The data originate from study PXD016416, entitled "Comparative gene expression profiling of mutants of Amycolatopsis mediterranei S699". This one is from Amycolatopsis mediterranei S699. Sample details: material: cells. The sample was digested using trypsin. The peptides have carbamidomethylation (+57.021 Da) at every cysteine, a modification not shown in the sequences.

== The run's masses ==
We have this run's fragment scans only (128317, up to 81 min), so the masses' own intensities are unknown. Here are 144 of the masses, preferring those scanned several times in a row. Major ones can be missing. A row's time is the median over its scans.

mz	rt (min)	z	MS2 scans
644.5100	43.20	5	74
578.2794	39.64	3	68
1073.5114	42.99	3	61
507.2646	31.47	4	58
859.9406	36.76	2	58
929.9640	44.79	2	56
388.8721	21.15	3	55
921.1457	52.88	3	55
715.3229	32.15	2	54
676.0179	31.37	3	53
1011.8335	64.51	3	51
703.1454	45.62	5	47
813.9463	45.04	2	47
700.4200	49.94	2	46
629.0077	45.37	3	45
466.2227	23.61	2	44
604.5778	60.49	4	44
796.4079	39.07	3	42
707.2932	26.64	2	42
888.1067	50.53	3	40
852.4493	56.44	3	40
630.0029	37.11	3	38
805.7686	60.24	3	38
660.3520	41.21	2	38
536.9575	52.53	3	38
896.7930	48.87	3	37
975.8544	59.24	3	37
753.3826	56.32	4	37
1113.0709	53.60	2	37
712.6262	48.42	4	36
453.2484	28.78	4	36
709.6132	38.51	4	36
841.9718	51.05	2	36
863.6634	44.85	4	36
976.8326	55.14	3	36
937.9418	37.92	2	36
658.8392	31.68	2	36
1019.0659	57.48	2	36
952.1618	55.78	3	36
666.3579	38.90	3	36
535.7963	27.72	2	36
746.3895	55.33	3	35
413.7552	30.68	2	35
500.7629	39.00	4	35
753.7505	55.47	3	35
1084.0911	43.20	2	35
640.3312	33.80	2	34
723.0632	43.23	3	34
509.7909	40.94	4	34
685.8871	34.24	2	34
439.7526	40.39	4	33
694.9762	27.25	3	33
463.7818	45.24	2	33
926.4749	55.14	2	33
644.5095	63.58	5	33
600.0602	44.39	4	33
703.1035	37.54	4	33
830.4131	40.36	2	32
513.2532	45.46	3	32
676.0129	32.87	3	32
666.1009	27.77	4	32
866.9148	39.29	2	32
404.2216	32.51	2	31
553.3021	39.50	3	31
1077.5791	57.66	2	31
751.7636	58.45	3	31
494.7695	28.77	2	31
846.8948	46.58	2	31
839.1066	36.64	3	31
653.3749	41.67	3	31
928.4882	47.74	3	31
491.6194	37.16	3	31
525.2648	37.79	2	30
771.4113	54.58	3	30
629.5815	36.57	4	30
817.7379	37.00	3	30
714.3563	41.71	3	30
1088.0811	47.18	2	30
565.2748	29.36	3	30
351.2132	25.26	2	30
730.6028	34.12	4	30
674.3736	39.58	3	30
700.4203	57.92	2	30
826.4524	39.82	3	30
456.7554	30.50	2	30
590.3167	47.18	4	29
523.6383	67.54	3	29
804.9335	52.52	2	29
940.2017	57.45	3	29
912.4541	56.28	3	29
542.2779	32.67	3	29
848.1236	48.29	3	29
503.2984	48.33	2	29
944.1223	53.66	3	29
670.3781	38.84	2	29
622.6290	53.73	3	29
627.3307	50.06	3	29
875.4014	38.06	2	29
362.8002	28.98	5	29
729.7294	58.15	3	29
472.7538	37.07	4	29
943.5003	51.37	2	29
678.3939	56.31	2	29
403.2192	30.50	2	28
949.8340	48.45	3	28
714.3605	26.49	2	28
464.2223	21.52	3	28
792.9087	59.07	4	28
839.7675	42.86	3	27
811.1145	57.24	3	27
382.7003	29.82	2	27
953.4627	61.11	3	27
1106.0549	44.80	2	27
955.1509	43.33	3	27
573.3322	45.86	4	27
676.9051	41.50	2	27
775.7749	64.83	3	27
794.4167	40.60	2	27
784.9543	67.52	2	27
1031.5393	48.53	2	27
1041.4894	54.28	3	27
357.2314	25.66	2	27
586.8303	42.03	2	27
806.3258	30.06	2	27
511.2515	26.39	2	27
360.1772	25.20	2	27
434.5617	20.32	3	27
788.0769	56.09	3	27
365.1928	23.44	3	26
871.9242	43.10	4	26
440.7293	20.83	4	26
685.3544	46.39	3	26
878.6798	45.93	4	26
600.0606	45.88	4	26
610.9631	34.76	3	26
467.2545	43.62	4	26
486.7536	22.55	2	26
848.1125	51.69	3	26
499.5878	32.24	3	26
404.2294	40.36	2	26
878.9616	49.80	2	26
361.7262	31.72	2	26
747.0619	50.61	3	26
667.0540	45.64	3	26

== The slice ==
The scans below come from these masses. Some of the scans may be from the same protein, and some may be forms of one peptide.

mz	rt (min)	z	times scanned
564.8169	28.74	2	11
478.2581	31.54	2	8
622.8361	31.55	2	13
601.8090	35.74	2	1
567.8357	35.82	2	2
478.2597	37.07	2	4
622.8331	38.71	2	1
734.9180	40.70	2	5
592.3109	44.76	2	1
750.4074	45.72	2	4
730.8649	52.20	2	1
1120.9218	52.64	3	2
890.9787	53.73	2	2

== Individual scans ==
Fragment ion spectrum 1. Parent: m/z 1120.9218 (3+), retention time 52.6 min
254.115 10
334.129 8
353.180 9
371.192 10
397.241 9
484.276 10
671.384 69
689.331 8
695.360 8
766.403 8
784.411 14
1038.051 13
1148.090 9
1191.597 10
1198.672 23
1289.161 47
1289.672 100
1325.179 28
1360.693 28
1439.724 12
Putative peptide: SPSVLSAAAPVSGYGPDELAGHVSVELVPASGLAR
Reliability: 60%
Lower-ranked matches: something else, 40%
Source protein: Capsular polysaccharide biosynthesis protein (RAM_38020, A0A9R0P4J8), if the peptide is right
Annotated peaks:
y26++ iso1	1289.672
y7	671.384
y26++	1289.161
y12	1198.672
b9	784.411
b3-H2O	254.115
b5	484.276
b4	371.192
internal-PSVL	397.241
b4-H2O	353.180
b8-H2O	695.360
b9-H2O	766.403

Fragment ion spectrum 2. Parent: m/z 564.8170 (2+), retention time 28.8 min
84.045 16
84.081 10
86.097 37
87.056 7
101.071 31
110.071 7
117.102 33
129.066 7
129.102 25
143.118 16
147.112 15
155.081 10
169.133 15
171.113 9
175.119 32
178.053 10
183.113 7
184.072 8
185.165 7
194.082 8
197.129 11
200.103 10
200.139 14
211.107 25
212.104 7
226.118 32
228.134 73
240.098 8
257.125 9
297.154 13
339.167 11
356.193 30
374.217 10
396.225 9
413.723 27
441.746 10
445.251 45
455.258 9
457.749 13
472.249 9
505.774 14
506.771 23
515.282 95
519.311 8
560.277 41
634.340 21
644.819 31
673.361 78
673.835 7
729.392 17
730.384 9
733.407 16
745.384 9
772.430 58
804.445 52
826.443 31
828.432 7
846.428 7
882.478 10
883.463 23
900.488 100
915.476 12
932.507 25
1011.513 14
Putative peptide: VPQAVDATTVK
Reliability: 99%
Source protein: Acetolactate synthase I/II/III large subunit (RAM_40515, A0A9R0P5G3)
Annotated peaks:
y10++	515.282
y8	804.445
imm. Q	101.071
y9	932.507
y1-H2O	129.102
y10-NH3++	506.771
b9	883.463
y6	634.340
y7	733.407
imm. Q-NH3	84.045
y1	147.112
a2	169.133
internal-PQA	297.154
y9-H2O++	457.749
y9-NH3	915.476
b2	197.129
imm. K-NH3	84.081
b4	396.225
y5	519.311
Probable second peptide in the scan: VQQVLDAAQR, charge 2, m/z 564.31; its peaks: y1 175.119, b2 228.134, b3 356.193, y3 374.217, y4 445.251, b4 455.258, y5 560.277, y6 673.361, y7 772.430, y8 900.488

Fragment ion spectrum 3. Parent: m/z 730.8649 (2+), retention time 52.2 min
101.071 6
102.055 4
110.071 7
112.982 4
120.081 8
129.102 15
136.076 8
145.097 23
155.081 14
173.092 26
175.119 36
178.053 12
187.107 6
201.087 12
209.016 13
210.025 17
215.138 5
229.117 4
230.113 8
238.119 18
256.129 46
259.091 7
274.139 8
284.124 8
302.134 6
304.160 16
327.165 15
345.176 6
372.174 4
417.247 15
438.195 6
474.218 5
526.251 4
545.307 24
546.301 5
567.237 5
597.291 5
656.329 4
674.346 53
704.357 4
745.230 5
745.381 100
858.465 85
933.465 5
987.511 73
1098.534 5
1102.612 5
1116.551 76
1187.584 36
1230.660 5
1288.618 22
Putative peptide: ATTAEELAEQLER
Reliability: 99%
Source protein: Acetolactate synthase I/II/III large subunit (RAM_40515, A0A9R0P5G3)
Annotated peaks:
y6	745.381
y7	858.465
y9	1116.551
y8	987.511
y5	674.346
b3-H2O	256.129
y1	175.119
y10	1187.584
b2	173.092
y4	545.307
a2	145.097
y2	304.160
b4-H2O	327.165
y3	417.247
b2-H2O	155.081
internal-AE	201.087
b3	274.139
internal-TAE-H2O	284.124
internal-EE	259.091
internal-TAE	302.134
b4	345.176
imm. Q	101.071
y9-H2O	1098.534
b5	474.218
y5-H2O	656.329
internal-EEL	372.174
imm. E	102.055

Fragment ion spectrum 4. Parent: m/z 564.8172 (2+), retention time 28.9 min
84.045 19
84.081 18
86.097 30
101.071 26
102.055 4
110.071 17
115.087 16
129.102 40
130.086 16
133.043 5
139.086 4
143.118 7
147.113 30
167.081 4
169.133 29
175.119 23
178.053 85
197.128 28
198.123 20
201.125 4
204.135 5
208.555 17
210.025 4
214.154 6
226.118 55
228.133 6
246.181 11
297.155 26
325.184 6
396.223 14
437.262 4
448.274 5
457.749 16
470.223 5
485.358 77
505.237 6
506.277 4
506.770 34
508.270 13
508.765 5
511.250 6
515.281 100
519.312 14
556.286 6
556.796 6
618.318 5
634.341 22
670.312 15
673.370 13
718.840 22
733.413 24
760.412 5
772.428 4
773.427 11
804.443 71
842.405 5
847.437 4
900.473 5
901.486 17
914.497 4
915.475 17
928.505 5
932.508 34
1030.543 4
Same precursor as scan 2 and at about the same time. Shared peaks include scan 2's b4, y1, y5, y6, y7, y8, y9 and y10++.
Putative peptide: VPQAVDATTVK
Reliability: 99%
Source protein: Acetolactate synthase I/II/III large subunit (RAM_40515, A0A9R0P5G3)
Annotated peaks:
y10++	515.281
y8	804.443
internal-PQ	226.118
y1-H2O	129.102
y10-NH3++	506.770
y9	932.508
y1	147.113
a2	169.133
b2	197.128
internal-PQA	297.155
imm. Q	101.071
y7	733.413
y6	634.341
internal-PQ-CO	198.123
imm. Q-NH3	84.045
imm. K-NH3	84.081
y9-NH3	915.475
y9-H2O++	457.749
y1-NH3	130.086
y5	519.312
b4	396.223
y2	246.181
internal-PQAVD	511.250
b3	325.184
y4	448.274
internal-TV	201.125
y9-H2O	914.497
y10-H2O++	506.277

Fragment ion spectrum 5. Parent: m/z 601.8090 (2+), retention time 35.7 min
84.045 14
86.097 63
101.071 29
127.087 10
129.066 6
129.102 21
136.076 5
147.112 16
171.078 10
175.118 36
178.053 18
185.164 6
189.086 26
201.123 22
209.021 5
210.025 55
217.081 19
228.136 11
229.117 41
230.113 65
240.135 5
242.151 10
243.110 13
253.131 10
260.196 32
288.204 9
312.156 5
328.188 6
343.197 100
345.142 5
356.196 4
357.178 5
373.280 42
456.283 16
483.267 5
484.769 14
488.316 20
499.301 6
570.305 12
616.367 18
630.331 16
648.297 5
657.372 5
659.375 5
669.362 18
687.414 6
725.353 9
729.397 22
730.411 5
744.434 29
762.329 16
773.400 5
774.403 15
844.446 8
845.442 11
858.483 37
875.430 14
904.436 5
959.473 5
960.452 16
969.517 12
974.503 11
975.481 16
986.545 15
Putative peptide: SEQNGAQSLIR
Reliability: 99%
Source protein: Acetolactate synthase I/II/III large subunit (RAM_40515, A0A9R0P5G3)
Annotated peaks:
imm. L/I	86.097
y8	858.483
y1	175.118
y7	744.434
imm. Q	101.071
a2	189.086
y4	488.316
b2	217.081
y5	616.367
y9	986.545
y9-H2O++	484.769
imm. E-H2O	84.045
internal-NGA	243.110
y9-NH3	969.517
y2	288.204
y6	687.414
b3	345.142

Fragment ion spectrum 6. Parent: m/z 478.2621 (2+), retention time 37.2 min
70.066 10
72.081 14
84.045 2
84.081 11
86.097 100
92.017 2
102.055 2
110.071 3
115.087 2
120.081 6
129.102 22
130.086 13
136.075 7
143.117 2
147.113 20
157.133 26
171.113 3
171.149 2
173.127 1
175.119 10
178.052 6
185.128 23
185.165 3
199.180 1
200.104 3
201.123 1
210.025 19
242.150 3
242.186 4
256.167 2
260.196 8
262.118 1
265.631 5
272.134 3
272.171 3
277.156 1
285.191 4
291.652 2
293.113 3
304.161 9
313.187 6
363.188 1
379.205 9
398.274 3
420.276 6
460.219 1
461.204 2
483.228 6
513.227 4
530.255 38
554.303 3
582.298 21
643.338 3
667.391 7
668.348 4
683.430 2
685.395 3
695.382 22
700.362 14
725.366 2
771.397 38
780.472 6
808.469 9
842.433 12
Putative peptide: LAAGLPEER
Reliability: 99%
Source protein: Capsular polysaccharide biosynthesis protein (RAM_38020, A0A9R0P4J8)
Annotated peaks:
imm. L/I	86.097
y4	530.255
y7	771.397
a2	157.133
b2	185.128
y6	700.362
y8	842.433
imm. P	70.066
y1	175.119
y2	304.161
b4	313.187
y4++	265.631
a4	285.191
y4-NH3	513.227
internal-GL	171.113
y5	643.338
internal-AGL	242.150
internal-AAG	200.104
internal-GL-CO	143.117
imm. E-H2O	84.045
imm. E	102.055
b3	256.167

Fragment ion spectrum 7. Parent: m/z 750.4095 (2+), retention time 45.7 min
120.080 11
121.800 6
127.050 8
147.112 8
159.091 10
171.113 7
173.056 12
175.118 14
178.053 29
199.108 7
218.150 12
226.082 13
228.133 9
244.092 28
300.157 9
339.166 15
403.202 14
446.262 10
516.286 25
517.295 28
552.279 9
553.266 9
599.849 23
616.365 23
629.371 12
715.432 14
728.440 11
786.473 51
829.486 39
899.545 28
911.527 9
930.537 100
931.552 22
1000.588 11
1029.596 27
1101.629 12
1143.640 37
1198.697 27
Putative peptide: ENLNVTTVLLNNR
Reliability: 99%
Source protein: Acetolactate synthase I/II/III large subunit (RAM_40515, A0A9R0P5G3)
Annotated peaks:
y8	930.537
y7	829.486
y10	1143.640
b2	244.092
y9	1029.596
y4	516.286
b3-H2O	339.166
y1	175.118
y3	403.202
b2-H2O	226.082
y5	629.371
y6	728.440
b5-NH3	553.266
internal-NL	228.133
b5-H2O	552.279
Probable second peptide in the scan: GDEPTTLAVVALDAK, charge 2, m/z 750.40; its peaks: y1 147.112, b2 173.056, y2 218.150, y4 446.262, y5 517.295, y6 616.365, y7 715.432, y8 786.473, y12 1198.697

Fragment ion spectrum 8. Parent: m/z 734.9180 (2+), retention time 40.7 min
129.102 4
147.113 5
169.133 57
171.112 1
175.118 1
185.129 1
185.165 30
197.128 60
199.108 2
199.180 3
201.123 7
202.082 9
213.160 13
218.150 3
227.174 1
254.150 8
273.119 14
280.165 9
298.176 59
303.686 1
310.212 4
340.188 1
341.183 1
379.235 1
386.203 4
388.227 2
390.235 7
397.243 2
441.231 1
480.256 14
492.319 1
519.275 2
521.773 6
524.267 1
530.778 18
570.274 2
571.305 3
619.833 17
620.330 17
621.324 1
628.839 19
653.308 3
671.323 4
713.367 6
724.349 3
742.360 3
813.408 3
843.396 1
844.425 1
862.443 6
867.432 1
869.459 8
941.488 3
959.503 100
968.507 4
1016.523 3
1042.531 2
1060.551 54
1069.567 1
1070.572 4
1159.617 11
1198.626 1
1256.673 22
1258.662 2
Putative peptide: VLPVTPELTETAAK
Reliability: 99%
Source protein: Capsular polysaccharide biosynthesis protein (RAM_38020, A0A9R0P4J8)
Annotated peaks:
y9	959.503
internal-PV	197.128
internal-PVT	298.176
internal-PV-CO	169.133
y10	1060.551
a2	185.165
y12	1256.673
y12++	628.839
y10++	530.778
y6	620.330
y12-H2O++	619.833
y9++	480.256
b2	213.160
y11	1159.617
internal-PVT-H2O	280.165
y2-NH3	201.123
y4	390.235
y10-H2O++	521.773
y8	862.443
y1	147.113
b3	310.212
internal-PELTET	671.323
y1-H2O	129.102
y11-H2O++	571.305
y2	218.150
y9-H2O	941.488
internal-PELTE	570.274
internal-TP	199.108
y5	519.275
y10-H2O	1042.531
internal-PEL	340.188
internal-TPEL	441.231
internal-PVTPE	524.267
internal-TP-CO	171.112
b5-H2O	492.319

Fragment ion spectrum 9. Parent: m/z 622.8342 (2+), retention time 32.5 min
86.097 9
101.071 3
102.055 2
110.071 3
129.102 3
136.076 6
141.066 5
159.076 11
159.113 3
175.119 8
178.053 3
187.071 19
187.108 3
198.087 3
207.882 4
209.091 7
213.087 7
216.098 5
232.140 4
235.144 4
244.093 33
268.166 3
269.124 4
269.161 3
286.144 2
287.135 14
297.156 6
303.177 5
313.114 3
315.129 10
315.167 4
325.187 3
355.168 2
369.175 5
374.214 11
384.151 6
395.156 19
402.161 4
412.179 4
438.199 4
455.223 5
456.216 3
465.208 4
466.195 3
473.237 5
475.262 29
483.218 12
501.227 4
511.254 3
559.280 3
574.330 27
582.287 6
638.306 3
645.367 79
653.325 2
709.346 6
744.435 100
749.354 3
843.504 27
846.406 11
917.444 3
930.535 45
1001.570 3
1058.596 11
Putative peptide: GEGASVVAVTAAGR
Reliability: 99%
Source protein: Capsular polysaccharide biosynthesis protein (RAM_38020, A0A9R0P4J8)
Annotated peaks:
y8	744.435
y7	645.367
y10	930.535
b3	244.093
y5	475.262
y6	574.330
y9	843.504
b2	187.071
a4	287.135
b6-H2O	483.218
a2	159.076
y12	1058.596
y4	374.214
b4	315.129
y1	175.119
b5-H2O	384.151
b7-H2O	582.287
y3	303.177
a3	216.098
a6	473.237
b5	402.161
y2	232.140
b6	501.227
internal-GASV	315.167
y11	1001.570
internal-SV	187.108
internal-SV-CO	159.113
imm. E	102.055
b8-H2O	653.325

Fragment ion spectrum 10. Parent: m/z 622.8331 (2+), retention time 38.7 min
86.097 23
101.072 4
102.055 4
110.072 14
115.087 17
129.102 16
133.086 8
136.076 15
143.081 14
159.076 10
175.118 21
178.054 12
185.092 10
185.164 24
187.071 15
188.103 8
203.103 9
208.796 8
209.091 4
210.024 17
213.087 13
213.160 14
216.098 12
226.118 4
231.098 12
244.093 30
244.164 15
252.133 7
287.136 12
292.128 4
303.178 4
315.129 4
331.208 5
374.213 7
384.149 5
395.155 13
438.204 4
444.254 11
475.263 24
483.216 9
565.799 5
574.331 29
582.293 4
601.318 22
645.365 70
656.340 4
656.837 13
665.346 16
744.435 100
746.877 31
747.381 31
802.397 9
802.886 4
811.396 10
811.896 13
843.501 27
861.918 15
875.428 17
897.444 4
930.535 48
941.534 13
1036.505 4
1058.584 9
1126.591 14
Same precursor as scan 9, but 6 min later. Shared peaks include scan 9's y4, y5, y6, y7, y8, y9, y10 and y12.
Putative peptide: GEGASVVAVTAAGR
Reliability: 99%
Source protein: Capsular polysaccharide biosynthesis protein (RAM_38020, A0A9R0P4J8)
Annotated peaks:
y8	744.435
y7	645.365
y10	930.535
b3	244.093
y6	574.331
y9	843.501
y5	475.263
y1	175.118
internal-AA-CO	115.087
b2	187.071
internal-AA	143.081
a4	287.136
a3	216.098
a2	159.076
y12	1058.584
b6-H2O	483.216
y4	374.213
b5-H2O	384.149
b4	315.129
imm. E	102.055
b7-H2O	582.293
y3	303.178

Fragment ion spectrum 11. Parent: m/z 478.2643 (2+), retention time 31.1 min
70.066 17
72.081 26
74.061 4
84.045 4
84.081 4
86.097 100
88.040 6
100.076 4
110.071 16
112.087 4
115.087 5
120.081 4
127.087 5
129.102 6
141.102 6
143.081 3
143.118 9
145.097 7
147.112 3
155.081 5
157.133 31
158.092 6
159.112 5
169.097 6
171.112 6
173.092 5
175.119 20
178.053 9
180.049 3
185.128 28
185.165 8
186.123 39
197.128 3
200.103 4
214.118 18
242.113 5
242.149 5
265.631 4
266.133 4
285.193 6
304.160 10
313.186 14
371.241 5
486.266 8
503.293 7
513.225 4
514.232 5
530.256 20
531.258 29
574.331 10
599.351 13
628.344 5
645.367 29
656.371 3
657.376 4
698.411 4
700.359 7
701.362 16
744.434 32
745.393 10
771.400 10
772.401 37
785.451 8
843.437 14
Same precursor as scan 6, but 6 min earlier. The peaks in common include that scan's b2, b4, y1, y2, y4, y4++, y6 and y7.
Putative peptide: LAAGLPEER
Reliability: 99%
Source protein: Capsular polysaccharide biosynthesis protein (RAM_38020, A0A9R0P4J8)
Annotated peaks:
imm. L/I	86.097
a2	157.133
b2	185.128
y4	530.256
y1	175.119
imm. P	70.066
b4	313.186
y7	771.400
y2	304.160
y6	700.359
a4	285.193
y1-NH3	158.092
internal-AGL	242.149
imm. E-H2O	84.045
y4-NH3	513.225
internal-AAG	200.103
y4++	265.631
imm. R-NH3	112.087

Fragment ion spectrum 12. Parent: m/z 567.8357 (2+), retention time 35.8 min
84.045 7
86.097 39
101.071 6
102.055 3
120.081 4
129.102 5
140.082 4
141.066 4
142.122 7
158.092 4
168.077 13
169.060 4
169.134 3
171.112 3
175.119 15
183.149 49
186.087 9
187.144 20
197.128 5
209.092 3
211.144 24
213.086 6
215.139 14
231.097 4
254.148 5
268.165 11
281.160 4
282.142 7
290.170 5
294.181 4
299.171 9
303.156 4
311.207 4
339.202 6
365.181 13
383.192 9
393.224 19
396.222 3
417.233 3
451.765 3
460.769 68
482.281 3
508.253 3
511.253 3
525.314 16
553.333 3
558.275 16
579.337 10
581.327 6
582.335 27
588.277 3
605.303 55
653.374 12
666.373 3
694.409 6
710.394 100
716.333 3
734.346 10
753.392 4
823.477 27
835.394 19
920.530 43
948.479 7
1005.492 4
Putative peptide: LTPLGAGPGPVR
Reliability: 99%
Source protein: Capsular polysaccharide biosynthesis protein (RAM_38020, A0A9R0P4J8)
Annotated peaks:
y8	710.394
y10++	460.769
internal-PL-CO	183.149
y10	920.530
imm. L/I	86.097
y6	582.335
y9	823.477
internal-PL	211.144
a2	187.144
y5	525.314
y1	175.119
b2	215.139
y7	653.374
internal-PLG	268.165
internal-PLGA	339.202
internal-GPV	254.148
b2-H2O	197.128
b3-H2O	294.181
y1-NH3	158.092
internal-LG	171.112
internal-PLGAG	396.222
b6	553.333
Probable second peptide in the scan: QGLTEPDAFR, charge 2, m/z 567.28; its peaks: b2 186.087, b3 299.171, y3 393.224, y4 508.253, y5 605.303, y6 734.346, y7 835.394, y8 948.479, y9 1005.492

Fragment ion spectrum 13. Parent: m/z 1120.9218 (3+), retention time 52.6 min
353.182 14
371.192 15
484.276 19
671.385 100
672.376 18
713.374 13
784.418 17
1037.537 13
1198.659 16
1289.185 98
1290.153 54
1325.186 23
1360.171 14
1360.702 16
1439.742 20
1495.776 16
Putative peptide: SPSVLSAAAPVSGYGPDELAGHVSVELVPASGLAR
Reliability: 60%
Lower-ranked matches: something else, 40%
Source protein: Capsular polysaccharide biosynthesis protein (RAM_38020, A0A9R0P4J8), if the peptide is right
Annotated peaks:
y7	671.385
y26++	1289.185
b5	484.276
b9	784.418
y12	1198.659
y31++	1495.776
b4	371.192
b4-H2O	353.182
b8	713.374
y21++	1037.537

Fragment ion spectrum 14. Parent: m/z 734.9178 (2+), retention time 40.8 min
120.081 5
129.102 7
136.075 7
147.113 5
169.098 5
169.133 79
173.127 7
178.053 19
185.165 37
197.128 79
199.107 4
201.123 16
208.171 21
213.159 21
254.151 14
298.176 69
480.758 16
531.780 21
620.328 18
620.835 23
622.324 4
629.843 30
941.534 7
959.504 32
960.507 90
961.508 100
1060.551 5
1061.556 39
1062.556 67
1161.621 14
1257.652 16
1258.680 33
The same precursor as scan 8 and at about the same time. The peaks in common include scan 8's b2, y1, y6, y9 and y10.
Putative peptide: VLPVTPELTETAAK
Reliability: 90%
Source protein: Capsular polysaccharide biosynthesis protein (RAM_38020, A0A9R0P4J8)
Annotated peaks:
a2	185.165
y9	959.504
b2	213.159
y6	620.328
y2-NH3	201.123
y1-H2O	129.102
y10	1060.551
y1	147.113

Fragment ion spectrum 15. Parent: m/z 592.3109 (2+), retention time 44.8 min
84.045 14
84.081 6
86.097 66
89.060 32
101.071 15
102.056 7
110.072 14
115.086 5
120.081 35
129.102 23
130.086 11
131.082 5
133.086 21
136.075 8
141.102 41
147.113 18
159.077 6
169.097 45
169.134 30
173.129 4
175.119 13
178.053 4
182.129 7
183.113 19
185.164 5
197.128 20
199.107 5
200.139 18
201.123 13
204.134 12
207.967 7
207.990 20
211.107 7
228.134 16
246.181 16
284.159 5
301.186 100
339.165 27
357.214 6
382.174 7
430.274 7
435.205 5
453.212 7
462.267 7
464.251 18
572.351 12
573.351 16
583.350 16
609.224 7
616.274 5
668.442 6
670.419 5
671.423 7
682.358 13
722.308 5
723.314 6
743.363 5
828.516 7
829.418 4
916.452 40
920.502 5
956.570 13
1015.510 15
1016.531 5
Putative peptide: APVSFFAYPGK
Reliability: 99%
Source protein: Acetolactate synthase I/II/III large subunit (RAM_40515, A0A9R0P5G3)
Annotated peaks:
y3	301.186
b2	169.097
a2	141.102
y8	916.452
imm. F	120.081
y1-H2O	129.102
y4	464.251
y1	147.113
y9	1015.510
y6	682.358
y2	204.134
y1-NH3	130.086
imm. Y	136.075
internal-SFFA	453.212
internal-SFF	382.174
imm. K-NH3	84.081
y3-NH3	284.159
y7	829.418

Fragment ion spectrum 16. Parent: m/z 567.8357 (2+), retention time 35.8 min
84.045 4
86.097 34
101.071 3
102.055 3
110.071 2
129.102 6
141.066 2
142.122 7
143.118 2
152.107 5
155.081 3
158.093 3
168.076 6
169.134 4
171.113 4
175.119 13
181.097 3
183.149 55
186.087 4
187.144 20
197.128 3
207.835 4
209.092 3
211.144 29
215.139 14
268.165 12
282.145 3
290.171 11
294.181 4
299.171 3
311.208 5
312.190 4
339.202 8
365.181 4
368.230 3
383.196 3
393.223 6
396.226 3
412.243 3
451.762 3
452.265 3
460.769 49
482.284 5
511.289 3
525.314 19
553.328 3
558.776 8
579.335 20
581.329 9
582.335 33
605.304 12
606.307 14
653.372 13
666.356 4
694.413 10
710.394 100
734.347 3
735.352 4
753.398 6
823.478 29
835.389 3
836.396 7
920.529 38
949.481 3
The same precursor as scan 12 and at about the same time. Shared peaks include that scan's y1, y5, y6, y7, y8, y9, y10 and y10++.
Putative peptide: LTPLGAGPGPVR
Reliability: 99%
Source protein: Capsular polysaccharide biosynthesis protein (RAM_38020, A0A9R0P4J8)
Annotated peaks:
y8	710.394
internal-PL-CO	183.149
y10++	460.769
y10	920.529
imm. L/I	86.097
y6	582.335
y9	823.478
internal-PL	211.144
a2	187.144
y5	525.314
b2	215.139
y7	653.372
y1	175.119
internal-PLG	268.165
internal-PLGA	339.202
b3	312.190
b3-H2O	294.181
internal-LG	171.113
y11++	511.289
internal-GP	155.081
b2-H2O	197.128
internal-PLGAG	396.226
y9++	412.243
y1-NH3	158.093
internal-LG-CO	143.118
Probable second peptide in the scan: QGLTEPDAFR, charge 2, m/z 567.28; its peaks: b2 186.087, b3 299.171, y3 393.223, y5 605.304, y6 734.347, y7 835.389

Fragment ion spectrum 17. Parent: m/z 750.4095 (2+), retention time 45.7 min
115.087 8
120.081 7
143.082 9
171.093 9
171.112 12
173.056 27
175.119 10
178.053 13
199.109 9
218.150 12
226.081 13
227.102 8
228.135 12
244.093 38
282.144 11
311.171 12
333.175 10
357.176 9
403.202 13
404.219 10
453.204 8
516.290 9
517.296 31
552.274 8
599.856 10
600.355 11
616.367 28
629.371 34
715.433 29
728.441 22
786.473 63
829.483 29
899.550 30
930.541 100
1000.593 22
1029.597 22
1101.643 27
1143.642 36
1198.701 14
The same precursor as scan 7 and at about the same time. Recurring here: scan 7's y3, y4, y5, y6, y7, y8, y9 and y10.
Putative peptide: ENLNVTTVLLNNR
Reliability: 99%
Source protein: Acetolactate synthase I/II/III large subunit (RAM_40515, A0A9R0P5G3)
Annotated peaks:
y8	930.541
b2	244.093
y10	1143.642
y5	629.371
y7	829.483
y6	728.441
y9	1029.597
y3	403.202
b2-H2O	226.081
internal-NL	228.135
y1	175.119
y4	516.290
b3	357.176
b5-H2O	552.274
b4-H2O	453.204
Probable second peptide in the scan: GDEPTTLAVVALDAK, charge 2, m/z 750.40; its peaks: b2 173.056, y2 218.150, y3 333.175, y5 517.296, y6 616.367, y7 715.433, y8 786.473, y9 899.550, y11 1101.643, y12 1198.701

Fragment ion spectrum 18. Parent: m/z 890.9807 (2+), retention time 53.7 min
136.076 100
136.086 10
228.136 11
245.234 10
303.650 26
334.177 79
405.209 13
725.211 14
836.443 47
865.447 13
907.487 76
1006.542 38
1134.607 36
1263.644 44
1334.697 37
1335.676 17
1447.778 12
Putative peptide: LGYLAEQVAYQLDGIK
Reliability: 90%
Source protein: Acetolactate synthase I/II/III large subunit (RAM_40515, A0A9R0P5G3)
Annotated peaks:
imm. Y	136.076
b3	334.177
y8	907.487
y7	836.443
y11	1263.644
y9	1006.542
y12	1334.697
y10	1134.607
internal-YQL	405.209
y13	1447.778

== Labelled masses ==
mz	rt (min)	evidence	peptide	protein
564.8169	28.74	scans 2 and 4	VPQAVDATTVK	Acetolactate synthase I/II/III large subunit (A0A9R0P5G3)
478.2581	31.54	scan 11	LAAGLPEER	Capsular polysaccharide biosynthesis protein (A0A9R0P4J8)
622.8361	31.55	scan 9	GEGASVVAVTAAGR	Capsular polysaccharide biosynthesis protein (A0A9R0P4J8)
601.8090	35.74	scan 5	SEQNGAQSLIR	Acetolactate synthase I/II/III large subunit (A0A9R0P5G3)
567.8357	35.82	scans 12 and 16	LTPLGAGPGPVR	Capsular polysaccharide biosynthesis protein (A0A9R0P4J8)
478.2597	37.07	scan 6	LAAGLPEER	Capsular polysaccharide biosynthesis protein (A0A9R0P4J8)
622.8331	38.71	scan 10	GEGASVVAVTAAGR	Capsular polysaccharide biosynthesis protein (A0A9R0P4J8)
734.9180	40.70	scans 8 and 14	VLPVTPELTETAAK	Capsular polysaccharide biosynthesis protein (A0A9R0P4J8)
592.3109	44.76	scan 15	APVSFFAYPGK	Acetolactate synthase I/II/III large subunit (A0A9R0P5G3)
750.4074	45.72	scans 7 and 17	ENLNVTTVLLNNR	Acetolactate synthase I/II/III large subunit (A0A9R0P5G3)
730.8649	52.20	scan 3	ATTAEELAEQLER	Acetolactate synthase I/II/III large subunit (A0A9R0P5G3)
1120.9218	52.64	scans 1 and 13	SPSVLSAAAPVSGYGPDELAGHVSVELVPASGLAR (uncertain)	Capsular polysaccharide biosynthesis protein (A0A9R0P4J8), if the peptide is right
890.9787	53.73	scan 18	LGYLAEQVAYQLDGIK	Acetolactate synthase I/II/III large subunit (A0A9R0P5G3)

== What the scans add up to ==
- Scans 2, 3, 4, 5, 7, 15, 17 and 18: 6 peptides of Acetolactate synthase I/II/III large subunit (RAM_40515, A0A9R0P5G3). These scans cover residues 2-12, 181-191, 252-267, 276-286, 430-442 and 490-502 of its 520 residues.
- Scans 6, 8, 9, 10, 11, 12, 14 and 16: 4 peptides of Capsular polysaccharide biosynthesis protein (RAM_38020, A0A9R0P4J8). These scans cover residues 174-185 and 224-260 of its 284 residues. Scans 1 and 13 may belong here too.